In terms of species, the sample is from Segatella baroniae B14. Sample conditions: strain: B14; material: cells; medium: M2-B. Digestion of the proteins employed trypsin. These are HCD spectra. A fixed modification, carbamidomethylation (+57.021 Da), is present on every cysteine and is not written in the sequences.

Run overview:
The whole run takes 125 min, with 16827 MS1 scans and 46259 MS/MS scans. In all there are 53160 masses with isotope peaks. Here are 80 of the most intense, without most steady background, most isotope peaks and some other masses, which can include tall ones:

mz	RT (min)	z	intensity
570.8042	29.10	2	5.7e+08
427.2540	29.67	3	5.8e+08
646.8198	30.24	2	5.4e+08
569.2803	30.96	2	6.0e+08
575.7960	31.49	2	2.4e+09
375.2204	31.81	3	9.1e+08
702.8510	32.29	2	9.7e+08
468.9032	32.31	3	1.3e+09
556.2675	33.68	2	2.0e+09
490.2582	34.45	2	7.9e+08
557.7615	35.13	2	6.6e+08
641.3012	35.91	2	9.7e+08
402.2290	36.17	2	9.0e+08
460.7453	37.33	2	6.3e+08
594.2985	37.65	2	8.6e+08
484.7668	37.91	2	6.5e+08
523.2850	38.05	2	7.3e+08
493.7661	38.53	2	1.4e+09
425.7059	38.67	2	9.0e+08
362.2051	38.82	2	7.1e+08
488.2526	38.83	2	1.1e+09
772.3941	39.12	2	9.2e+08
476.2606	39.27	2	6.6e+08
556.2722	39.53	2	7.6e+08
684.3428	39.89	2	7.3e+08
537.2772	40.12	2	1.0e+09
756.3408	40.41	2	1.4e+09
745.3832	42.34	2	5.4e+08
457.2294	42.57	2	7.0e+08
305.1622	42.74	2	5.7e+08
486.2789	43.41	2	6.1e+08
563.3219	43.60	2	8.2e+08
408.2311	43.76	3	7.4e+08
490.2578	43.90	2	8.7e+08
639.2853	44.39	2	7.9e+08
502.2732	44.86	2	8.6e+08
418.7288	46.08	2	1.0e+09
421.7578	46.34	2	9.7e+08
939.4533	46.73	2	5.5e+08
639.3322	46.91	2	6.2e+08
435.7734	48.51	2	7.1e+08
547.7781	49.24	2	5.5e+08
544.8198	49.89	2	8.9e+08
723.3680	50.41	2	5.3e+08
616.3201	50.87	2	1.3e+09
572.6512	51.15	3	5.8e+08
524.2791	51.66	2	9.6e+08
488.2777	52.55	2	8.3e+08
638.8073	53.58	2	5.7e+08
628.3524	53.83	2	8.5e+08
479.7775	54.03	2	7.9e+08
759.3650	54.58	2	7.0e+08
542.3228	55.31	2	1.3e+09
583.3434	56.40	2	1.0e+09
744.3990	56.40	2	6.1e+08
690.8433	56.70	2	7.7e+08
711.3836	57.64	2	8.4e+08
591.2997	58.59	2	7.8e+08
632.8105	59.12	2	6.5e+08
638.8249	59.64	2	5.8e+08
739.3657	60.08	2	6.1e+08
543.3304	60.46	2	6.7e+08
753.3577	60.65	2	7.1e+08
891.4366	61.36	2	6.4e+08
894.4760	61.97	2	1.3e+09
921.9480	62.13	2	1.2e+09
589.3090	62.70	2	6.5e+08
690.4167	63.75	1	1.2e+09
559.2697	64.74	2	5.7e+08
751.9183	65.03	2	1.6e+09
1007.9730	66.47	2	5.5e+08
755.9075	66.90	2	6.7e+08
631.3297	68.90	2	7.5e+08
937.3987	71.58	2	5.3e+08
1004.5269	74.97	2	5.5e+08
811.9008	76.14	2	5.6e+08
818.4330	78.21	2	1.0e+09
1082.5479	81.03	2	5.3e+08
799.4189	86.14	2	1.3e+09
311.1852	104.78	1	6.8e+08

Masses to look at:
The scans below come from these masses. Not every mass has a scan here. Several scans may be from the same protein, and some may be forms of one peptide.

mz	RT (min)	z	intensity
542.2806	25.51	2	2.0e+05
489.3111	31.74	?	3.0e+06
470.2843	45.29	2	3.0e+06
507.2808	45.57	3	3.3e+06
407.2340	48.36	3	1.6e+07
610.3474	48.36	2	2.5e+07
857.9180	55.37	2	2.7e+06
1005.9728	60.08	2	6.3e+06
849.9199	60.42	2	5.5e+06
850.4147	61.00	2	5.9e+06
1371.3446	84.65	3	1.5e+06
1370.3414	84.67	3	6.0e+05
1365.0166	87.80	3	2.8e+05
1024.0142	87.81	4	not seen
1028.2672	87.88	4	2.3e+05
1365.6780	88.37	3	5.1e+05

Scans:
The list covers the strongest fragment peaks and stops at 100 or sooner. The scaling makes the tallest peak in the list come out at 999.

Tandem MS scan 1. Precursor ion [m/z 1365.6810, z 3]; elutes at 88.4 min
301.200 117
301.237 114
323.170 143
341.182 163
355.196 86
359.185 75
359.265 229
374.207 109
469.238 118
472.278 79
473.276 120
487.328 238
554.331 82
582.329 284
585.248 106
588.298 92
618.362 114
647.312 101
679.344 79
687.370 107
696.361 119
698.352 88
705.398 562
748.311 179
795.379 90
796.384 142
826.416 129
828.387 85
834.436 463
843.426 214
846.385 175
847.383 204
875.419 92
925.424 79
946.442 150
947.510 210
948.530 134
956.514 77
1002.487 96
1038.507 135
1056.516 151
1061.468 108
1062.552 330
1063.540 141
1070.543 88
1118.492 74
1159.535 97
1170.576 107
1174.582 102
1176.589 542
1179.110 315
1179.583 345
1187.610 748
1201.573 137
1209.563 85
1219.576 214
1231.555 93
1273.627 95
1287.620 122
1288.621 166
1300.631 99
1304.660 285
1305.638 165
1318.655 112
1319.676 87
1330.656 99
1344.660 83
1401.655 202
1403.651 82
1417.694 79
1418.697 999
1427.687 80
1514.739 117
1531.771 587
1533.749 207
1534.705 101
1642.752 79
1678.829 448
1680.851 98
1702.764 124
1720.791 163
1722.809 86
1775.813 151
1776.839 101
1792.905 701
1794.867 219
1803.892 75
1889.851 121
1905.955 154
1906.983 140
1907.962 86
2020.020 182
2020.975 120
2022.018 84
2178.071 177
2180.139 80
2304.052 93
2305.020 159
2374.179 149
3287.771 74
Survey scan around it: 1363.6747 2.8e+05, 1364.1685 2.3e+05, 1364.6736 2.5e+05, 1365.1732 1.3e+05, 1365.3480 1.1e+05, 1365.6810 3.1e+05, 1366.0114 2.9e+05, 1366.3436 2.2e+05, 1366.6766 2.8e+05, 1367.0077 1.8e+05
ID: GISTIN(+0.98)GSDPLYVVDGMPVGTNINFLNQNDIESMQVLK picked at isotope +1
Chance of being right: 0.90
Source protein: TonB-dependent receptor (PBR_0283, D8DV04, Segatella baroniae)
Assigned peaks:
341.182,b4-H2O
355.196,PVGT internal
359.265,y3
374.207,PLY internal
469.238,PVGTN internal
472.278,b5
473.276,PLYV internal
487.328,y4
618.362,y5
687.370,PLYVVD internal
705.398,y6
828.387,b9-H2O
834.436,y7
846.385,b9
847.383,b9 iso1
925.424,b10-H2O
947.510,y8
1038.507,b11-H2O
1056.516,b11
1062.552,y9
1176.589,y10
1179.110,y21-NH3 2+
1187.610,y21 2+
1201.573,b12-H2O
1219.576,b12
1287.620,y11-NH3
1288.621,y11-NH3 iso1
1300.631,b13-H2O
1304.660,y11
1318.655,b13
1330.656,y24-NH3 2+
1401.655,y12-NH3
1417.694,b14
1418.697,y12
1514.739,b15-H2O
1531.771,y13
1678.829,y14
1720.791,b17
1792.905,y15
1905.955,y16
2020.020,y17
2178.071,y19
2374.179,y21

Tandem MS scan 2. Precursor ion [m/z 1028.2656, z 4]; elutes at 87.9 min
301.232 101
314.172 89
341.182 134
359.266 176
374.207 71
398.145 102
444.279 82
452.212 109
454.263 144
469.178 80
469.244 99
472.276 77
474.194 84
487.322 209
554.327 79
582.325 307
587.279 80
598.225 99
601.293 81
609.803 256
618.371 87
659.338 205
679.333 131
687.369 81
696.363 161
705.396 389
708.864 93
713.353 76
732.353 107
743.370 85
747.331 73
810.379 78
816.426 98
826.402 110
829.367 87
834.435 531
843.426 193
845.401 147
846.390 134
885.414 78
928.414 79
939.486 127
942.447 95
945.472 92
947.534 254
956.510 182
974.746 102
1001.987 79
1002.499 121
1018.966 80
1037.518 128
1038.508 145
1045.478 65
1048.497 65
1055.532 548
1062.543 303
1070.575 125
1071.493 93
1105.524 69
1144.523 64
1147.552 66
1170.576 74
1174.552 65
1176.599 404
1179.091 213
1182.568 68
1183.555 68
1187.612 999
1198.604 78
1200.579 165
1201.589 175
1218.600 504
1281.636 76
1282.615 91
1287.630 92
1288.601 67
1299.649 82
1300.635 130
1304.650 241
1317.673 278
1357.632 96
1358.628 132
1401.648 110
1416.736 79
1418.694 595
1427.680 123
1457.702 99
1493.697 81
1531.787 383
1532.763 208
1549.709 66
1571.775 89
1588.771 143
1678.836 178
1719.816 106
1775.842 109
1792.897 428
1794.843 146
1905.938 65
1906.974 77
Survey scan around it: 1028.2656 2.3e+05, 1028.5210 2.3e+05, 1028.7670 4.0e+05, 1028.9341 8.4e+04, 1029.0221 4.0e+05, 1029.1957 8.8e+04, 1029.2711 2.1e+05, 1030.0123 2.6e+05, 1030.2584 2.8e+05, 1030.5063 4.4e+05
ID: GISTINGSDPLYVVDGM(+15.99)PVGTNINFLNQNDIESMQVLK picked at isotope +1
Chance of being right: 0.98
Source protein: TonB-dependent receptor (PBR_0283, D8DV04, Segatella baroniae)
Assigned peaks:
314.172,VVD internal
341.182,b4-H2O
359.266,y3
374.207,PLY internal
444.279,a5
454.263,b5-H2O
472.276,b5
487.322,y4
582.325,PVGTNI internal
618.371,y5
687.369,PLYVVD internal
705.396,y6
713.353,b8-NH3
816.426,y7-H2O
834.435,y7
845.401,b9
942.447,b10
947.534,y8
1001.987,y17-NH3 2+
1037.518,b11-H2O
1038.508,b11-NH3
1055.532,b11
1062.543,y9
1176.599,y10
1179.091,y21-NH3 2+
1187.612,y21 2+
1200.579,b12-H2O
1201.589,b12-NH3
1218.600,b12
1287.630,y11-NH3
1299.649,b13-H2O
1300.635,b13-NH3
1304.650,y11
1317.673,b13
1401.648,y12-NH3
1416.736,b14
1418.694,y12
1531.787,b15
1571.775,b16-NH3
1588.771,b16
1678.836,y14
1775.842,y15-NH3
1792.897,y15
1905.938,y16

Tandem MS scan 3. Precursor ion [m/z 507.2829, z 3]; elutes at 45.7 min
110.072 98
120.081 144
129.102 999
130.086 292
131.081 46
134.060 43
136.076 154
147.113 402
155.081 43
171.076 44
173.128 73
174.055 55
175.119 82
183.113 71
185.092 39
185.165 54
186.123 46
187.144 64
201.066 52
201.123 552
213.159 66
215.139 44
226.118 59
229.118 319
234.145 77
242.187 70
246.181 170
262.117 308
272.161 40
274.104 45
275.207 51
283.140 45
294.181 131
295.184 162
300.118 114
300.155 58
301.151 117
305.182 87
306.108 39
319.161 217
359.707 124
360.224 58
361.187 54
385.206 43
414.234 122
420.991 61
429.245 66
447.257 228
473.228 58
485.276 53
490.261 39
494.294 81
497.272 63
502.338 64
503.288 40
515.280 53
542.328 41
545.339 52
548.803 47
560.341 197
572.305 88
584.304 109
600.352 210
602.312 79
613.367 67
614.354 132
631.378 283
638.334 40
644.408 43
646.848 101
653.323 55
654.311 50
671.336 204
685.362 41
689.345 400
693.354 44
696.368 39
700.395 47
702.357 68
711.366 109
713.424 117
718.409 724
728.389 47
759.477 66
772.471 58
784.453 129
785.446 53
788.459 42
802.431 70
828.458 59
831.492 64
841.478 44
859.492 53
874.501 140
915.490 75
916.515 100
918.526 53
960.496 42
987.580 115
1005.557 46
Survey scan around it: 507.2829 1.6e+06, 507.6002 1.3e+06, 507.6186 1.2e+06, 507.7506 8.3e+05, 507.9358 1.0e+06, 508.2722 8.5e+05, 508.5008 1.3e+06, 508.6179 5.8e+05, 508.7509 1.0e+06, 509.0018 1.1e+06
ID: KGDLTSSISAIKGDK
Chance of being right: 0.99
Source protein: TonB-dependent receptor (PBR_0283, D8DV04, Segatella baroniae)
Assigned peaks:
129.102,y1-H2O
130.086,y1-NH3
147.113,y1
186.123,b2
272.161,y5-NH3 2+
283.140,b3-H2O
301.151,b3
319.161,y3
359.707,y7 2+
414.234,b4
429.245,y4-H2O
447.257,y4
497.272,b5-H2O
503.288,y10 2+
515.280,b5
542.328,y5-H2O
560.341,y5
584.304,b6-H2O
602.312,b6
613.367,y6-H2O
614.354,y6-NH3
631.378,y6
671.336,b7-H2O
689.345,b7
696.368,y14 2+
700.395,y7-H2O
718.409,y7
802.431,b8
831.492,y8
918.526,y9
960.496,b10
1005.557,y10

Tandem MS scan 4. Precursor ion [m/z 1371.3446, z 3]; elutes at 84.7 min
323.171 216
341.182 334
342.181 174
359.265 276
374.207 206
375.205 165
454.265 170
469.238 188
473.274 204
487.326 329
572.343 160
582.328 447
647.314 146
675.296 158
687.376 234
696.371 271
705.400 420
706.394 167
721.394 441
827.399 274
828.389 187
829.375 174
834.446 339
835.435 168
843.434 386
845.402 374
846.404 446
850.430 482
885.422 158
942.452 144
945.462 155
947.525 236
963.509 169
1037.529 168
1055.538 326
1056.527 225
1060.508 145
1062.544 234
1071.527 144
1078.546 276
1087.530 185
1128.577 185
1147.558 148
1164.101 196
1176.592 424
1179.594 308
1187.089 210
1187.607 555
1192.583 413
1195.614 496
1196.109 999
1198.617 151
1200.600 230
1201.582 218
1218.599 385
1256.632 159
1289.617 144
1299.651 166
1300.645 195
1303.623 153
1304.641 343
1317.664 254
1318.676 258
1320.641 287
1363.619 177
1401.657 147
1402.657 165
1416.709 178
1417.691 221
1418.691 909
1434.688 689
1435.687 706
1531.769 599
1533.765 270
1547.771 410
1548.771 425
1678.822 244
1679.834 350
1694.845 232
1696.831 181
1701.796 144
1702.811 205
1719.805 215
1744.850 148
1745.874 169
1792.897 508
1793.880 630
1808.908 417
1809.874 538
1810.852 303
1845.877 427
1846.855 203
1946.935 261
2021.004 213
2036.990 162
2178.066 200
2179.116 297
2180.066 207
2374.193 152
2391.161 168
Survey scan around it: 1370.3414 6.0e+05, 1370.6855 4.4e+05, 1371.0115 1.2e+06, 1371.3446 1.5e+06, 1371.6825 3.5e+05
ID: GISTINGSDPLYVVDGMPVGTNINFLNQNDIESM(+15.99)QVLK picked at isotope +3
Chance of being right: 0.65
Runners-up: GISTINGSDPLYVVDGM(+15.99)PVGTNINFLNQNDIESMQVLK picked at isotope +3 (0.30)
The doubt is over which residue is modified.
Source protein: TonB-dependent receptor (PBR_0283, D8DV04, Segatella baroniae)
Assigned peaks for the leading candidate:
341.182,b4-H2O
359.265,y3
374.207,PLY internal
375.205,INF internal
454.265,b5-H2O
469.238,PVGTN internal
473.274,PLYV internal
487.326,y4
572.343,PLYVV internal
582.328,PVGTNI internal
721.394,y6
827.399,b9-H2O
828.389,b9-NH3
845.402,b9
846.404,b9 iso1
850.430,y7
942.452,b10
963.509,y8
1037.529,b11-H2O
1055.538,b11
1060.508,y18-NH3 2+
1078.546,y9
1187.089,y21-NH3 2+
1192.583,y10
1195.614,y21 2+
1196.109,y21 2+ iso1
1200.600,b12-H2O
1201.582,b12-NH3
1218.599,b12
1289.617,y23 2+
1299.651,b13-H2O
1300.645,b13-NH3
1303.623,y11-NH3
1317.664,b13
1318.676,b13 iso1
1320.641,y11
1416.709,b14
1434.688,y12
1435.687,y12 iso1
1531.769,b15
1547.771,y13
1548.771,y13 iso1
1694.845,y14
1701.796,b17-H2O
1702.811,b17-NH3
1719.805,b17
1808.908,y15
1810.852,y33-NH3 2+

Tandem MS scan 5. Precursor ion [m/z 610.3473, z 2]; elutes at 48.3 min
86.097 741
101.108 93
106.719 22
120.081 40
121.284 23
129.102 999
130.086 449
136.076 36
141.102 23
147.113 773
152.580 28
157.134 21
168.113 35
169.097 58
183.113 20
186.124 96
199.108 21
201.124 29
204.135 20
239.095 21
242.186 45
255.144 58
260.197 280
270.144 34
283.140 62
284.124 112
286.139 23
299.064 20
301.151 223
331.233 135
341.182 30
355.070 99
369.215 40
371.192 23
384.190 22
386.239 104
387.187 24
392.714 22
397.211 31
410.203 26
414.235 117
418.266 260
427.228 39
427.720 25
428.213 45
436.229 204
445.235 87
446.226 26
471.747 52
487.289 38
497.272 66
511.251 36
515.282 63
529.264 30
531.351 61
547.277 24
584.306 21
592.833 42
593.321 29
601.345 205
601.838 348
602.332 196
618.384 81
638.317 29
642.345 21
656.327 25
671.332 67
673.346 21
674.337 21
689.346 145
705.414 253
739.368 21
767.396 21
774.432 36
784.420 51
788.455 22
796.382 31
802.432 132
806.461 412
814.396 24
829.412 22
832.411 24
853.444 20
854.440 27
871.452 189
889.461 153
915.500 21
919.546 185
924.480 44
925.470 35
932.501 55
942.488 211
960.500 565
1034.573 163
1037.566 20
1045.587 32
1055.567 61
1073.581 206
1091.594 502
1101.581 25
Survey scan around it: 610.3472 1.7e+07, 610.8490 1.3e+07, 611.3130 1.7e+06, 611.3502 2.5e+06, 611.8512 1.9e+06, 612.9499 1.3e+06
Compared with scan 3, this peptide measures about 300.15 Da lighter. Recurring here: that scan's b2, b3, b4, b5, b7, b8, b10 and y1. Moved by the same mass: scan 3's y5 to 260.197 (y2 here), y6 to 331.233 (y3 here), y7 to 418.266 (y4 here), y8 to 531.351 (y5 here), y9 to 618.384 (y6 here).
ID: KGDLTSSISAIK
Chance of being right: 0.99
Source protein: TonB-dependent receptor (PBR_0283, D8DV04, Segatella baroniae)
Assigned peaks:
86.097,immonium L/I
101.108,a1
129.102,y1-H2O
130.086,y1-NH3
147.113,y1
168.113,b2-H2O
169.097,b2-NH3
183.113,SI-H2O internal
186.124,b2
201.124,SI internal
242.186,y2-H2O
260.197,y2
283.140,b3-H2O
284.124,b3-NH3
286.139,GDL internal
301.151,b3
331.233,y3
386.239,a4
387.187,GDLT internal
392.714,b8-H2O 2+
397.211,b4-NH3
414.235,b4
418.266,y4
436.229,b9-H2O 2+
445.235,b9 2+
471.747,b10-H2O 2+
487.289,a5
497.272,b5-H2O
515.282,b5
531.351,y5
584.306,b6-H2O
601.345,prec-H2O 2+
601.838,prec-NH3 2+
618.384,y6
671.332,b7-H2O
689.346,b7
705.414,y7
774.432,a8
784.420,b8-H2O
788.455,y8-H2O
802.432,b8
806.461,y8
871.452,b9-H2O
889.461,b9
919.546,y9
932.501,a10
942.488,b10-H2O
960.500,b10
1034.573,y10
1045.587,a11
1055.567,b11-H2O
1073.581,b11
1091.594,y11

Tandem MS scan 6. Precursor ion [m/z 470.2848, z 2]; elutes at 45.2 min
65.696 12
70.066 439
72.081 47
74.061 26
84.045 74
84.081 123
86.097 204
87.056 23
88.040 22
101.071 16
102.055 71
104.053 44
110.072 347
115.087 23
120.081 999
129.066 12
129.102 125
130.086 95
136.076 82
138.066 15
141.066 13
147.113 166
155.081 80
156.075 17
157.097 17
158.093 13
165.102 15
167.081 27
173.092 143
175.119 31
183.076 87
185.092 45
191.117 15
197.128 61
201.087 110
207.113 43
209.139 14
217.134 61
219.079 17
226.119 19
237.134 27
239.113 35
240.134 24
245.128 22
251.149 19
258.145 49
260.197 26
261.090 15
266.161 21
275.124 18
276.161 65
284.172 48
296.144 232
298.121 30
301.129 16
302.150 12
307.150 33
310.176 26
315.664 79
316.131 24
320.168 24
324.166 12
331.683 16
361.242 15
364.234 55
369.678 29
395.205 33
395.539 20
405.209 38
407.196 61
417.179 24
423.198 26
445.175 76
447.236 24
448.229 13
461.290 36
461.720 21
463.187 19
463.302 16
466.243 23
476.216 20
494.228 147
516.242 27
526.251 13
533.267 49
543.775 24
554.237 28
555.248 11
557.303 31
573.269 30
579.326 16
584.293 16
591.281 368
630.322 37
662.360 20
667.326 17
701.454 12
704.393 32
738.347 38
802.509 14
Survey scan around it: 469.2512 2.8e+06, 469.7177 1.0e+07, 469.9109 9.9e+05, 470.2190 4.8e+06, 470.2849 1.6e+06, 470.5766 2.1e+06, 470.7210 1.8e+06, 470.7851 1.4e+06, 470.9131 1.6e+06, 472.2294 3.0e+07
ID: HTLNITLK
Chance of being right: 0.99
Source protein: TonB-dependent receptor (PBR_0283, D8DV04, Segatella baroniae)
Assigned peaks:
74.061,immonium T
84.081,immonium K-NH3
86.097,immonium L/I
87.056,immonium N
110.072,immonium H
129.102,y1-H2O
130.086,y1-NH3
147.113,y1
239.113,b2
260.197,y2
331.683,b6-H2O 2+
361.242,y3
448.229,b4-H2O
466.243,b4
579.326,b5
662.360,b6-H2O
701.454,y6
802.509,y7
Probable co-eluting peptide: EAFPSMEK/2 at m/z 469.72, with b2 201.087, y3 407.196, y4 494.228, y5 591.281, y6 738.347

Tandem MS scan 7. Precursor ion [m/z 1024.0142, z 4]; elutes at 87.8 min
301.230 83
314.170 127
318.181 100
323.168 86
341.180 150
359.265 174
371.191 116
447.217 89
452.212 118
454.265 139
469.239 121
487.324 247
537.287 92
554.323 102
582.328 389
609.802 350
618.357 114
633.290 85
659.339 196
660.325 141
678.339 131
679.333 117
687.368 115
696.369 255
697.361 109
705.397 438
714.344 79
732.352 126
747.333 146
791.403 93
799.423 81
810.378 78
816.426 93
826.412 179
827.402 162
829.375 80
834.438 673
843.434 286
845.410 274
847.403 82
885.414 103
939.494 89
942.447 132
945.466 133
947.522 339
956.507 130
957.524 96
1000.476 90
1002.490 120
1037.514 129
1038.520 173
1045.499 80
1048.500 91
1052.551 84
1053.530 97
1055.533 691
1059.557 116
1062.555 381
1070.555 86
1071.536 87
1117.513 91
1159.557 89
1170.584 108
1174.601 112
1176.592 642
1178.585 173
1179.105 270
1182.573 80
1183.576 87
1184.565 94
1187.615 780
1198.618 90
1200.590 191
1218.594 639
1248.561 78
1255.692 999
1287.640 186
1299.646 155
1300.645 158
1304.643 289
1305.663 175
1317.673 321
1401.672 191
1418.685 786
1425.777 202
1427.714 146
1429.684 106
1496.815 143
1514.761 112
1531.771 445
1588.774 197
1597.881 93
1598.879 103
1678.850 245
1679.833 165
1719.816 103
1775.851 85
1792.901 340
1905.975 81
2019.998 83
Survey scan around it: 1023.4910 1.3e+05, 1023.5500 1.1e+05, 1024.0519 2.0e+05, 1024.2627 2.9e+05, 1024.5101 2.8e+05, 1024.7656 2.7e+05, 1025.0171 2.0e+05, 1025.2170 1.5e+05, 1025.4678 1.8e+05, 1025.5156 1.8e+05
ID: GISTINGSDPLYVVDGMPVGTNINFLNQNDIESMQVLK
Chance of being right: 0.99
Source protein: TonB-dependent receptor (PBR_0283, D8DV04, Segatella baroniae)
Assigned peaks:
314.170,VVD internal
341.180,b4-H2O
359.265,y3
371.191,VVDG internal
454.265,b5-H2O
469.239,PVGTN internal
487.324,y4
582.328,PVGTNI internal
618.357,y5
687.368,PLYVVD internal
705.397,y6
816.426,y7-H2O
827.402,b9-H2O
834.438,y7
845.410,b9
942.447,b10
947.522,y8
1037.514,b11-H2O
1038.520,b11-NH3
1055.533,b11
1062.555,y9
1159.557,y10-NH3
1176.592,y10
1178.585,y21-H2O 2+
1179.105,y21-NH3 2+
1187.615,y21 2+
1200.590,b12-H2O
1218.594,b12
1287.640,y11-NH3
1299.646,b13-H2O
1300.645,b13-NH3
1304.643,y11
1317.673,b13
1401.672,y12-NH3
1418.685,y12
1429.684,y26-NH3 2+
1514.761,b15-NH3
1531.771,b15
1588.774,b16
1678.850,y14
1719.816,b17
1775.851,y15-NH3
1792.901,y15
1905.975,y16
2019.998,y17

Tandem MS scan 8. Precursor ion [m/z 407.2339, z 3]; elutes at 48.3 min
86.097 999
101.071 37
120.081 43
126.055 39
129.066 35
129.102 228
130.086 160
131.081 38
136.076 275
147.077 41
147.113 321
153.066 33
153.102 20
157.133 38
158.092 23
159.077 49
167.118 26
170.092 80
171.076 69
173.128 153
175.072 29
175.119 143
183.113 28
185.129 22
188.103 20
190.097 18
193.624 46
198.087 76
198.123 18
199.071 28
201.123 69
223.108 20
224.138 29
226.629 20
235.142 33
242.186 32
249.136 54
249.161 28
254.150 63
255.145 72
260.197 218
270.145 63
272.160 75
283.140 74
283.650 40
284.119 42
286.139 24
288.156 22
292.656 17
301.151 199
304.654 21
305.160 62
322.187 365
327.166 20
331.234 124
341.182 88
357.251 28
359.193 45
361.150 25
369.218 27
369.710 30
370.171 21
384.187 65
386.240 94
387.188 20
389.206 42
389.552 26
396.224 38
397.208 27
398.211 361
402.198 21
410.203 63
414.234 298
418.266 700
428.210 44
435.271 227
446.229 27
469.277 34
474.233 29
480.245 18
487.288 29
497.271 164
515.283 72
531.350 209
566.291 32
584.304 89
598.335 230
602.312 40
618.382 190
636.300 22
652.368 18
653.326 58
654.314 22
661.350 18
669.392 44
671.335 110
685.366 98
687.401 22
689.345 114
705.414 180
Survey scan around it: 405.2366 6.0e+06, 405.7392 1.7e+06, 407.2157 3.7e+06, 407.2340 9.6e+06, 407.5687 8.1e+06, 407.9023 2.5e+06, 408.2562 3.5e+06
Same neutral mass as scan 5, in a different charge state and at about the same time. Recurring here: scan 5's b7, y1, y2, y3, y4, y5, y6 and y7.
ID: KGDLTSSISAIK
Chance of being right: 0.99
Source protein: TonB-dependent receptor (PBR_0283, D8DV04, Segatella baroniae)
Assigned peaks:
86.097,immonium L/I
129.102,y1-H2O
130.086,y1-NH3
131.081,SA-CO internal
147.077,SS-CO internal
147.113,y1
157.133,AI-CO internal
159.077,SA internal
175.072,SS internal
185.129,AI internal
201.123,y4-NH3 2+
242.186,y2-H2O
249.136,b5-H2O 2+
254.150,ISA-H2O internal
260.197,y2
270.145,SSI-H2O internal
272.160,ISA internal
283.140,b3-H2O
286.139,GDL internal
288.156,SSI internal
292.656,b6-H2O 2+
301.151,b3
331.234,y3
359.193,SISA internal
386.240,a4
387.188,GDLT internal
396.224,b4-H2O
397.208,b4-NH3
414.234,b4
418.266,y4
487.288,a5
497.271,b5-H2O
515.283,b5
531.350,y5
584.304,b6-H2O
602.312,b6
618.382,y6
661.350,a7
671.335,b7-H2O
687.401,y7-H2O
689.345,b7
705.414,y7

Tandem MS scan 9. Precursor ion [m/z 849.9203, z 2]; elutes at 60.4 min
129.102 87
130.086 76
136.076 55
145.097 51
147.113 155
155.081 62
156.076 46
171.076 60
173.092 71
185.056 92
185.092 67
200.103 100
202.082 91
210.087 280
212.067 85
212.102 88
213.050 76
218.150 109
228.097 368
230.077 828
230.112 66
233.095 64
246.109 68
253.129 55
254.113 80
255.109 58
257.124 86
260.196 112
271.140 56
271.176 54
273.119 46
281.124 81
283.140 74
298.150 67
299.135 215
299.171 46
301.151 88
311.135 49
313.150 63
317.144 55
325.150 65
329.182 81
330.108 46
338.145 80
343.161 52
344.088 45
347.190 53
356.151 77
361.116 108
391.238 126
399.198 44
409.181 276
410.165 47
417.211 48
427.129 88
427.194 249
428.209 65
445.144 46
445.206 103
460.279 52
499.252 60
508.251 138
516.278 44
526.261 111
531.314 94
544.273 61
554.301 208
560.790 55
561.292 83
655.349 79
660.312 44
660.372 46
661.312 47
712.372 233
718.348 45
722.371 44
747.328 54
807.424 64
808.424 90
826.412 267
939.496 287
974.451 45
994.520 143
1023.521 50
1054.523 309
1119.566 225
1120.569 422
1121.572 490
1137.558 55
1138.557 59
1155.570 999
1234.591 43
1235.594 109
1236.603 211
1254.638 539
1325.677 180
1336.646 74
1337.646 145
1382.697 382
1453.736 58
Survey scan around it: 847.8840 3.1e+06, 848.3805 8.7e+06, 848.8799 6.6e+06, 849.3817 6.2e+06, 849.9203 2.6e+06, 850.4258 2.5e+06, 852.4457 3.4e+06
ID: GSTAGAVTDLNGTYMLK
Chance of being right: 0.99
Source protein: TonB-dependent receptor (PBR_0283, D8DV04, Segatella baroniae)
Assigned peaks:
129.102,y1-H2O
130.086,y1-NH3
136.076,immonium Y
145.097,TA-CO internal
147.113,y1
155.081,TA-H2O internal
173.092,TA internal
200.103,AGA internal
212.102,TAG-H2O internal
228.097,b3-H2O
230.112,TAG internal
246.109,b3
255.109,NGT-H2O internal
260.196,y2
273.119,NGT internal
299.135,b4-H2O
299.171,AGAV internal
301.151,TAGA internal
317.144,b4
329.182,GAVT internal
343.161,DLN internal
391.238,y3
417.211,a6
427.194,b6-H2O
445.206,b6
516.278,a7
526.261,b7-H2O
544.273,b7
554.301,y4
655.349,y5
712.372,y6
826.412,y7
939.496,y8
1054.523,y9
1137.558,y10-H2O
1138.557,y10-H2O iso1
1155.570,y10
1254.638,y11
1325.677,y12
1382.697,y13
1453.736,y14

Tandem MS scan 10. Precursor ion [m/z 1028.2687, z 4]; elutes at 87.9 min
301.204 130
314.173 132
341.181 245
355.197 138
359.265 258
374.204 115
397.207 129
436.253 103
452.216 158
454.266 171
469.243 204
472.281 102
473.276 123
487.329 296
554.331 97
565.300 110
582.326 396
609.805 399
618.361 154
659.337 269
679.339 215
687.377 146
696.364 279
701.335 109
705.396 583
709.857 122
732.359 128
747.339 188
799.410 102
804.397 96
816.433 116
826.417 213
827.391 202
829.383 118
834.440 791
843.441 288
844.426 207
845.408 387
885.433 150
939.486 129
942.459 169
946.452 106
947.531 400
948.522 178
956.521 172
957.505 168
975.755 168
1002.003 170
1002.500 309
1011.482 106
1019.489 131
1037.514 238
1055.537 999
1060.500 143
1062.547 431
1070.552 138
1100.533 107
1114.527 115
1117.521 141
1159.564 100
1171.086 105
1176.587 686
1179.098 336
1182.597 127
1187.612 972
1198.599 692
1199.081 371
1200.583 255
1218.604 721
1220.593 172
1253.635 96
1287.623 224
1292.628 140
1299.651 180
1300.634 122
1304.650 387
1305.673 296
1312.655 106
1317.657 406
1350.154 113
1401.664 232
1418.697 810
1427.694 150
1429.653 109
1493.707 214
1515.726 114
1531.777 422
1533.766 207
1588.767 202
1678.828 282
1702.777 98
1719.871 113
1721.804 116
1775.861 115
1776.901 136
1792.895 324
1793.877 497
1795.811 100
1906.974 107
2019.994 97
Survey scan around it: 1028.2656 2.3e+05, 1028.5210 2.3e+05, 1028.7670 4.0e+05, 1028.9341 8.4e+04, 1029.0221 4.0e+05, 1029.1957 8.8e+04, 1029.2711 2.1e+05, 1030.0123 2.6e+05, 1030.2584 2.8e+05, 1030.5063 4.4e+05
ID: GISTINGSDPLYVVDGM(+15.99)PVGTNINFLNQNDIESMQVLK picked at isotope +1
Chance of being right: 0.85
Source protein: TonB-dependent receptor (PBR_0283, D8DV04, Segatella baroniae)
Assigned peaks:
314.173,VVD internal
341.181,b4-H2O
355.197,PVGT internal
359.265,y3
454.266,b5-H2O
469.243,PVGTN internal
472.281,b5
473.276,PLYV internal
487.329,y4
582.326,PVGTNI internal
618.361,y5
687.377,y6-H2O
701.335,y12-NH3 2+
705.396,y6
709.857,y12 2+
816.433,y7-H2O
827.391,b9-H2O
834.440,y7
845.408,b9
942.459,b10
947.531,y8
1002.003,y17-NH3 2+
1002.500,y17-NH3 2+ iso1
1037.514,b11-H2O
1055.537,b11
1062.547,y9
1159.564,y10-NH3
1176.587,y10
1179.098,y21-NH3 2+
1187.612,y21 2+
1200.583,b12-H2O
1218.604,b12
1287.623,y11-NH3
1299.651,b13-H2O
1300.634,b13-NH3
1304.650,y11
1317.657,b13
1401.664,y12-NH3
1418.697,y12
1531.777,b15
1588.767,b16
1678.828,y14
1775.861,y15-NH3
1792.895,y15
2019.994,y17

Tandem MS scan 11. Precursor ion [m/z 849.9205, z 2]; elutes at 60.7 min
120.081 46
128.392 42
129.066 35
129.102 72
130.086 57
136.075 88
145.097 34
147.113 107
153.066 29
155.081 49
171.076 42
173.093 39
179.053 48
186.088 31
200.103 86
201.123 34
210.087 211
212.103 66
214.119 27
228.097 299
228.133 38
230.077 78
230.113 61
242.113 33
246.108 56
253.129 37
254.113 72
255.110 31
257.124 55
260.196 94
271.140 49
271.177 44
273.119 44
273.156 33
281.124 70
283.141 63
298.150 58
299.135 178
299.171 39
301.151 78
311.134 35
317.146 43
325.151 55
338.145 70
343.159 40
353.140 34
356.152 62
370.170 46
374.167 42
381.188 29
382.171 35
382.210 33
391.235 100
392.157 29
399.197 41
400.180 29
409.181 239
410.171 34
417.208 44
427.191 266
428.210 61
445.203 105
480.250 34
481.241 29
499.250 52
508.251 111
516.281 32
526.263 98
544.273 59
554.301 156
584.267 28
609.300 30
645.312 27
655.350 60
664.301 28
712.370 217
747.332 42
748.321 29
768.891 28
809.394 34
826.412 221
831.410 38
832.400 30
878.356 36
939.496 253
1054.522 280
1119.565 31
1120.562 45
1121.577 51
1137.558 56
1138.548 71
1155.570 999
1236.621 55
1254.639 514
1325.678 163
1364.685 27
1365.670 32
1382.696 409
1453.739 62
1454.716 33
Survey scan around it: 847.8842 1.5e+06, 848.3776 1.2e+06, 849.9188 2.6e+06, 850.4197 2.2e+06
Same precursor as scan 9 and at about the same time. The peaks in common include scan 9's y7, y8, y9, y10, y11, y12, y13 and y14.
ID: GSTAGAVTDLNGTYMLK
Chance of being right: 0.99
Source protein: TonB-dependent receptor (PBR_0283, D8DV04, Segatella baroniae)
Assigned peaks:
129.066,AG internal
129.102,y1-H2O
130.086,y1-NH3
136.075,immonium Y
145.097,TA-CO internal
147.113,y1
155.081,TA-H2O internal
173.093,TA internal
200.103,AGA internal
201.123,VT internal
212.103,TAG-H2O internal
228.097,b3-H2O
228.133,LN internal
230.113,TAG internal
246.108,b3
255.110,NGT-H2O internal
260.196,y2
273.119,NGT internal
299.135,b4-H2O
299.171,AGAV internal
301.151,TAGA internal
317.146,b4
343.159,DLN internal
356.152,b5-H2O
374.167,b5
391.235,y3
400.180,DLNG internal
417.208,a6
427.191,b6-H2O
445.203,b6
516.281,a7
526.263,b7-H2O
544.273,b7
554.301,y4
655.350,y5
712.370,y6
768.891,y15-H2O 2+
826.412,y7
939.496,y8
1054.522,y9
1137.558,y10-H2O
1138.548,y10-NH3
1155.570,y10
1236.621,y11-H2O
1254.639,y11
1325.678,y12
1364.685,y13-H2O
1365.670,y13-NH3
1382.696,y13
1453.739,y14

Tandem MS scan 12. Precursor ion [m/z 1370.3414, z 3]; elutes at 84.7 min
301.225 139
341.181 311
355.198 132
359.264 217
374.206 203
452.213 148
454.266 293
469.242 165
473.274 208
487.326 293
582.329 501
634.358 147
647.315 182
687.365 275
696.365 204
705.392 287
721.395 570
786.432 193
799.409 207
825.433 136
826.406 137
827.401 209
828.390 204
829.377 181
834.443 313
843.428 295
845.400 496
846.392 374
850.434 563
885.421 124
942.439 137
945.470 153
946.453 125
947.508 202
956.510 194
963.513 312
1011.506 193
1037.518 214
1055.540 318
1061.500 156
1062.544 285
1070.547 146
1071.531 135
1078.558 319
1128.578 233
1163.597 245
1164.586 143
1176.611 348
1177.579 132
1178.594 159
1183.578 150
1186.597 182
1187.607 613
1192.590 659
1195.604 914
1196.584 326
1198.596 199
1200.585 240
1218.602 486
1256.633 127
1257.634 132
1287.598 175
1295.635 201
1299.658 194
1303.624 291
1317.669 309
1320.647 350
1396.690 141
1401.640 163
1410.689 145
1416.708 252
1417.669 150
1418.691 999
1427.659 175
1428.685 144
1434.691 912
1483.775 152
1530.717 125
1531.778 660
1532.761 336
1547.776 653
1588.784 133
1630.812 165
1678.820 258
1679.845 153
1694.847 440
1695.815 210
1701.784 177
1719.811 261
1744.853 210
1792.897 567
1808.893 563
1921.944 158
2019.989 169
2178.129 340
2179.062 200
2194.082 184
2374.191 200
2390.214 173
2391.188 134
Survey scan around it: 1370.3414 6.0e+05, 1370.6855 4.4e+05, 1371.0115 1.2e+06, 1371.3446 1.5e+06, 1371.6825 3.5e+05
Compared with scan 7, the neutral mass is about 15.97 Da heavier. Recurring here: scan 7's b11, b12, b13, b15, b16, b17, y3 and y4. Shifted by that mass: scan 7's y8 to 963.513, y10 to 1192.590, y12 to 1434.691, y14 to 1694.847, y15 to 1808.893.
ID: GISTINGSDPLYVVDGMPVGTNINFLNQNDIESM(+15.99)QVLK
Chance of being right: 0.99
Source protein: TonB-dependent receptor (PBR_0283, D8DV04, Segatella baroniae)
Assigned peaks:
341.181,b4-H2O
355.198,PVGT internal
359.264,y3
374.206,PLY internal
454.266,b5-H2O
469.242,PVGTN internal
473.274,PLYV internal
487.326,y4
582.329,PVGTNI internal
634.358,y5
721.395,y6
786.432,y7-CH4SO
827.401,b9-H2O
845.400,b9
850.434,y7
942.439,b10
963.513,y8
1037.518,b11-H2O
1055.540,b11
1078.558,y9
1186.597,y21-H2O 2+
1192.590,y10
1195.604,y21 2+
1200.585,b12-H2O
1218.602,b12
1299.658,b13-H2O
1303.624,y11-NH3
1317.669,b13
1320.647,y11
1396.690,y25 2+
1417.669,y12-NH3
1434.691,y12
1483.775,y13-CH4SO
1531.778,b15
1547.776,y13
1588.784,b16
1694.847,y14
1719.811,b17
1808.893,y15
1921.944,y16
2194.082,y19
2390.214,y21

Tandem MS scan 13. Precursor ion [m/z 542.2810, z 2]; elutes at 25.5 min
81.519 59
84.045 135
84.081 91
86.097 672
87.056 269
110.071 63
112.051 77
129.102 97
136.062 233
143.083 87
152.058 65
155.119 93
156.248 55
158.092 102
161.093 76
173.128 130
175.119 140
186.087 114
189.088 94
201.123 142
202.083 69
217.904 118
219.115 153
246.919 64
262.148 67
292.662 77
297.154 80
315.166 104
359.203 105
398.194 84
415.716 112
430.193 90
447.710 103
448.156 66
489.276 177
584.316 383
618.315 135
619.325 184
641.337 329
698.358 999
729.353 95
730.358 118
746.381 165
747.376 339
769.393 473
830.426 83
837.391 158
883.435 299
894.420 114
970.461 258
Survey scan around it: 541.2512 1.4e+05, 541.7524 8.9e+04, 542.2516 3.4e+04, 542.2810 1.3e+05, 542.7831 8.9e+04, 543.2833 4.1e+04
ID: ISNAGGPGASPR
Chance of being right: 0.99
Source protein: TonB-dependent receptor (PBR_0283, D8DV04, Segatella baroniae)
Assigned peaks:
86.097,immonium L/I
87.056,immonium N
158.092,y1-NH3
173.128,a2
175.119,y1
186.087,NA internal
201.123,b2
202.083,SN internal
292.662,y6 2+
297.154,b3-H2O
315.166,b3
359.203,y3
584.316,y6
641.337,y7
698.358,y8
769.393,y9
883.435,y10
970.461,y11

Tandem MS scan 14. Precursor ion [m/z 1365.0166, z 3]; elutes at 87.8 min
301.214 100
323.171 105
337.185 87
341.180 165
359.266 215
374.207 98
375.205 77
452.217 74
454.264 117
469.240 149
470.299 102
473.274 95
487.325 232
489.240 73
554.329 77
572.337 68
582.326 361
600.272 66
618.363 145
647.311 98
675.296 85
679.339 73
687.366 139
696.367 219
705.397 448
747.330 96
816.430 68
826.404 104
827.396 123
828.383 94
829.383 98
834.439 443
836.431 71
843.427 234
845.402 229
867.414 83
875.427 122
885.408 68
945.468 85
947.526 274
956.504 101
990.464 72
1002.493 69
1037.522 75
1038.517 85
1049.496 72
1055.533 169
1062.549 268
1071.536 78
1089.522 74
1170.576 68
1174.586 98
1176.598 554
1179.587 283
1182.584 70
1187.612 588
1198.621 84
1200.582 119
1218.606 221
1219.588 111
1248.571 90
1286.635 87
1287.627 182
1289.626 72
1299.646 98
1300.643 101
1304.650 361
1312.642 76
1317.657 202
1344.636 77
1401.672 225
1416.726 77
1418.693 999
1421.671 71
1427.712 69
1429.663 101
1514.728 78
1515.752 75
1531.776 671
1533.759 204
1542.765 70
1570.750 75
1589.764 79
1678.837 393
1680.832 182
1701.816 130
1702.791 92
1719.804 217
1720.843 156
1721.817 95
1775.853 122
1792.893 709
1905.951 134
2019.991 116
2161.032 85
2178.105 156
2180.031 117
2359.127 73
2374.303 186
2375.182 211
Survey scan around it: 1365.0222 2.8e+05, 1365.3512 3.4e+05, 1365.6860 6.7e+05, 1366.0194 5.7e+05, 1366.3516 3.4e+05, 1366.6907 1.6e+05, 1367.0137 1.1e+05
Same neutral mass as scan 7, at another charge and at about the same time. Recurring here: that scan's y10, y11, y12, y14, y15, y16, y17 and y21 2+.
ID: GISTINGSDPLYVVDGMPVGTNINFLNQNDIESMQVLK
Chance of being right: 0.99
Source protein: TonB-dependent receptor (PBR_0283, D8DV04, Segatella baroniae)
Assigned peaks:
341.180,b4-H2O
359.266,y3
374.207,PLY internal
375.205,INF internal
454.264,b5-H2O
469.240,PVGTN internal
470.299,y4-NH3
473.274,PLYV internal
487.325,y4
582.326,PVGTNI internal
618.363,y5
687.366,PLYVVD internal
705.397,y6
816.430,y7-H2O
827.396,b9-H2O
828.383,b9-NH3
829.383,b9-NH3 iso1
834.439,y7
845.402,b9
947.526,y8
1037.522,b11-H2O
1038.517,b11-NH3
1055.533,b11
1062.549,y9
1176.598,y10
1187.612,y21 2+
1200.582,b12-H2O
1218.606,b12
1286.635,y11-H2O
1287.627,y11-NH3
1299.646,b13-H2O
1300.643,b13-NH3
1304.650,y11
1317.657,b13
1401.672,y12-NH3
1416.726,b14
1418.693,y12
1514.728,b15-NH3
1531.776,b15
1570.750,b16-H2O
1678.837,y14
1701.816,b17-H2O
1702.791,b17-NH3
1719.804,b17
1775.853,y15-NH3
1792.893,y15
1905.951,y16
2019.991,y17
2161.032,y19-NH3
2178.105,y19

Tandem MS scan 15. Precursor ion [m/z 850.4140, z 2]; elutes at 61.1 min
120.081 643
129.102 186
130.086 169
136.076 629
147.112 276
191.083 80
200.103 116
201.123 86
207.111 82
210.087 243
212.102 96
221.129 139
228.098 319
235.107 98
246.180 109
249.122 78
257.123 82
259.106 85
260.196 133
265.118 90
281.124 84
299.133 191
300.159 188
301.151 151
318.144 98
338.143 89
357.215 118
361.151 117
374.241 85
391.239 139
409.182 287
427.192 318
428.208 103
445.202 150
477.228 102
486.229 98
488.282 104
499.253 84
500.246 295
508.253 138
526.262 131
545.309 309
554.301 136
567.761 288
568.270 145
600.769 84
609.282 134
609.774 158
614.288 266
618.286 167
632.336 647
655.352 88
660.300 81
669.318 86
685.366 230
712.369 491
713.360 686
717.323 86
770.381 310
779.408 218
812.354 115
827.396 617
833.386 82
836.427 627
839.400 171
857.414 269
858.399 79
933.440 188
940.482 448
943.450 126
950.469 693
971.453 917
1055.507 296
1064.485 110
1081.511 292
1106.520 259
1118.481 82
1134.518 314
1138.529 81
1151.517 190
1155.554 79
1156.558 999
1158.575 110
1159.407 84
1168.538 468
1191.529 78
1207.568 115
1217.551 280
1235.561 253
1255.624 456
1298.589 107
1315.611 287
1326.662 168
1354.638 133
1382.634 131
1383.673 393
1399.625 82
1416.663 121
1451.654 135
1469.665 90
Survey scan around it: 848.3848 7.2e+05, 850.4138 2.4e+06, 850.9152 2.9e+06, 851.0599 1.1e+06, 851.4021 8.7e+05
Against scan 11, the neutral mass is about 0.99 Da heavier. The peaks in common include scan 11's b6, y1, y2, y3, y4, y5 and y6. Shifted by that mass: that scan's y7 to 827.396, y8 to 940.482, y9 to 1055.507, y10 to 1156.558, y11 to 1255.624.
ID: GSTAGAVTDLN(+0.98)GTYMLK
Chance of being right: 0.99
Source protein: TonB-dependent receptor (PBR_0283, D8DV04, Segatella baroniae)
Assigned peaks:
129.102,y1-H2O
130.086,y1-NH3
136.076,immonium Y
147.112,y1
200.103,AGA internal
228.098,b3-H2O
260.196,y2
299.133,b4-H2O
301.151,TAGA internal
391.239,y3
427.192,b6-H2O
445.202,b6
526.262,b7-H2O
554.301,y4
655.352,y5
712.369,y6
827.396,y7
940.482,y8
1055.507,y9
1156.558,y10
1255.624,y11
1326.662,y12
1383.673,y13

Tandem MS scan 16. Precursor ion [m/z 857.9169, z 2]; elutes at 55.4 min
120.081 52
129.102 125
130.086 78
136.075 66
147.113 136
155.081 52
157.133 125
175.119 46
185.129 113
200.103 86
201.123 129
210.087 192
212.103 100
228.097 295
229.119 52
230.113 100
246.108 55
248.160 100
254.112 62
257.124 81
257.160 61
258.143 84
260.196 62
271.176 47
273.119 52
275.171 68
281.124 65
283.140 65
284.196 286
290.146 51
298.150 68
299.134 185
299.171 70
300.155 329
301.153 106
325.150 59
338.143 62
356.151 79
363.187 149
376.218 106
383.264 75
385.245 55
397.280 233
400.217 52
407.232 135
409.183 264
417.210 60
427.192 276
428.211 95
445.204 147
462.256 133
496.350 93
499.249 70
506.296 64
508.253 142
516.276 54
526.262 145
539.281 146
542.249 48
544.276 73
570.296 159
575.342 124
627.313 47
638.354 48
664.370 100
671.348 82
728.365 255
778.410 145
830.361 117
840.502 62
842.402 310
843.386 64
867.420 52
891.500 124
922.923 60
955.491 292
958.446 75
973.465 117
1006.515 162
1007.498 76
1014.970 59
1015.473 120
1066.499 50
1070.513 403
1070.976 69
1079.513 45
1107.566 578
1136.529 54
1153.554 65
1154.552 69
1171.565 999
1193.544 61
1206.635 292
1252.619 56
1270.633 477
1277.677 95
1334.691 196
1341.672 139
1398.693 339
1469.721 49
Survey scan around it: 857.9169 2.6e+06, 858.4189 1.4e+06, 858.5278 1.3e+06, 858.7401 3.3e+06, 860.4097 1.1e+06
Compared with scan 11, the neutral mass is about 15.99 Da heavier. Recurring here: that scan's b3, b6, b7, y1 and y2. Moved by the same mass: that scan's y3 to 407.232, y4 to 570.296, y5 to 671.348, y6 to 728.365, y7 to 842.402.
ID: GSTAGAVTDLNGTYM(+15.99)LK
Chance of being right: 0.99
Source protein: TonB-dependent receptor (PBR_0283, D8DV04, Segatella baroniae)
Assigned peaks:
129.102,y1-H2O
130.086,y1-NH3
136.075,immonium Y
147.113,y1
200.103,AGA internal
201.123,VT internal
212.103,TAG-H2O internal
228.097,b3-H2O
229.119,DL internal
230.113,TAG internal
246.108,b3
260.196,y2
273.119,NGT internal
299.134,b4-H2O
299.171,AGAV internal
301.153,TAGA internal
407.232,y3
417.210,a6
427.192,b6-H2O
445.204,b6
506.296,y4-CH4SO
516.276,a7
526.262,b7-H2O
544.276,b7
570.296,y4
627.313,b8-H2O
664.370,y6-CH4SO
671.348,y5
728.365,y6
778.410,y7-CH4SO
842.402,y7
955.491,y8
1006.515,y9-CH4SO
1070.513,y9
1107.566,y10-CH4SO
1153.554,y10-H2O
1154.552,y10-H2O iso1
1171.565,y10
1206.635,y11-CH4SO
1252.619,y11-H2O
1270.633,y11
1277.677,y12-CH4SO
1334.691,y13-CH4SO
1341.672,y12
1398.693,y13
1469.721,y14

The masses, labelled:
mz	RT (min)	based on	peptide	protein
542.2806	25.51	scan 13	ISNAGGPGASPR	TonB-dependent receptor (D8DV04)
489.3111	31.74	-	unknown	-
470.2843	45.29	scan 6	HTLNITLK	TonB-dependent receptor (D8DV04)
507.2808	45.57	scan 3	KGDLTSSISAIKGDK	TonB-dependent receptor (D8DV04)
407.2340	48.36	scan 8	KGDLTSSISAIK	TonB-dependent receptor (D8DV04)
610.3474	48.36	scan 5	KGDLTSSISAIK	TonB-dependent receptor (D8DV04)
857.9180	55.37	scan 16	GSTAGAVTDLNGTYM(+15.99)LK	TonB-dependent receptor (D8DV04)
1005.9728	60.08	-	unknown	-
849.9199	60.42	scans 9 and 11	GSTAGAVTDLNGTYMLK	TonB-dependent receptor (D8DV04)
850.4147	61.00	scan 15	GSTAGAVTDLN(+0.98)GTYMLK	TonB-dependent receptor (D8DV04)
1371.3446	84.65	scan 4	GISTINGSDPLYVVDGMPVGTNINFLNQNDIESM(+15.99)QVLK picked at isotope +3 (site uncertain)	TonB-dependent receptor (D8DV04)
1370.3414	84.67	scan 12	GISTINGSDPLYVVDGMPVGTNINFLNQNDIESM(+15.99)QVLK	TonB-dependent receptor (D8DV04)
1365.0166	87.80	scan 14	GISTINGSDPLYVVDGMPVGTNINFLNQNDIESMQVLK	TonB-dependent receptor (D8DV04)
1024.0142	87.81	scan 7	GISTINGSDPLYVVDGMPVGTNINFLNQNDIESMQVLK	TonB-dependent receptor (D8DV04)
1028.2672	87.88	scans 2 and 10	GISTINGSDPLYVVDGM(+15.99)PVGTNINFLNQNDIESMQVLK picked at isotope +1	TonB-dependent receptor (D8DV04)
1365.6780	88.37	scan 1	GISTIN(+0.98)GSDPLYVVDGMPVGTNINFLNQNDIESMQVLK picked at isotope +1	TonB-dependent receptor (D8DV04)

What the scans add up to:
- Scans 1, 2, 3, 4, 5, 6, 7, 8, 9, 10, 11, 12, 13, 14, 15 and 16: 6 peptides of TonB-dependent receptor (PBR_0283, D8DV04, Segatella baroniae). These scans cover residues 46-62, 88-95, 114-128, 150-161 and 166-203 of its 1168 residues.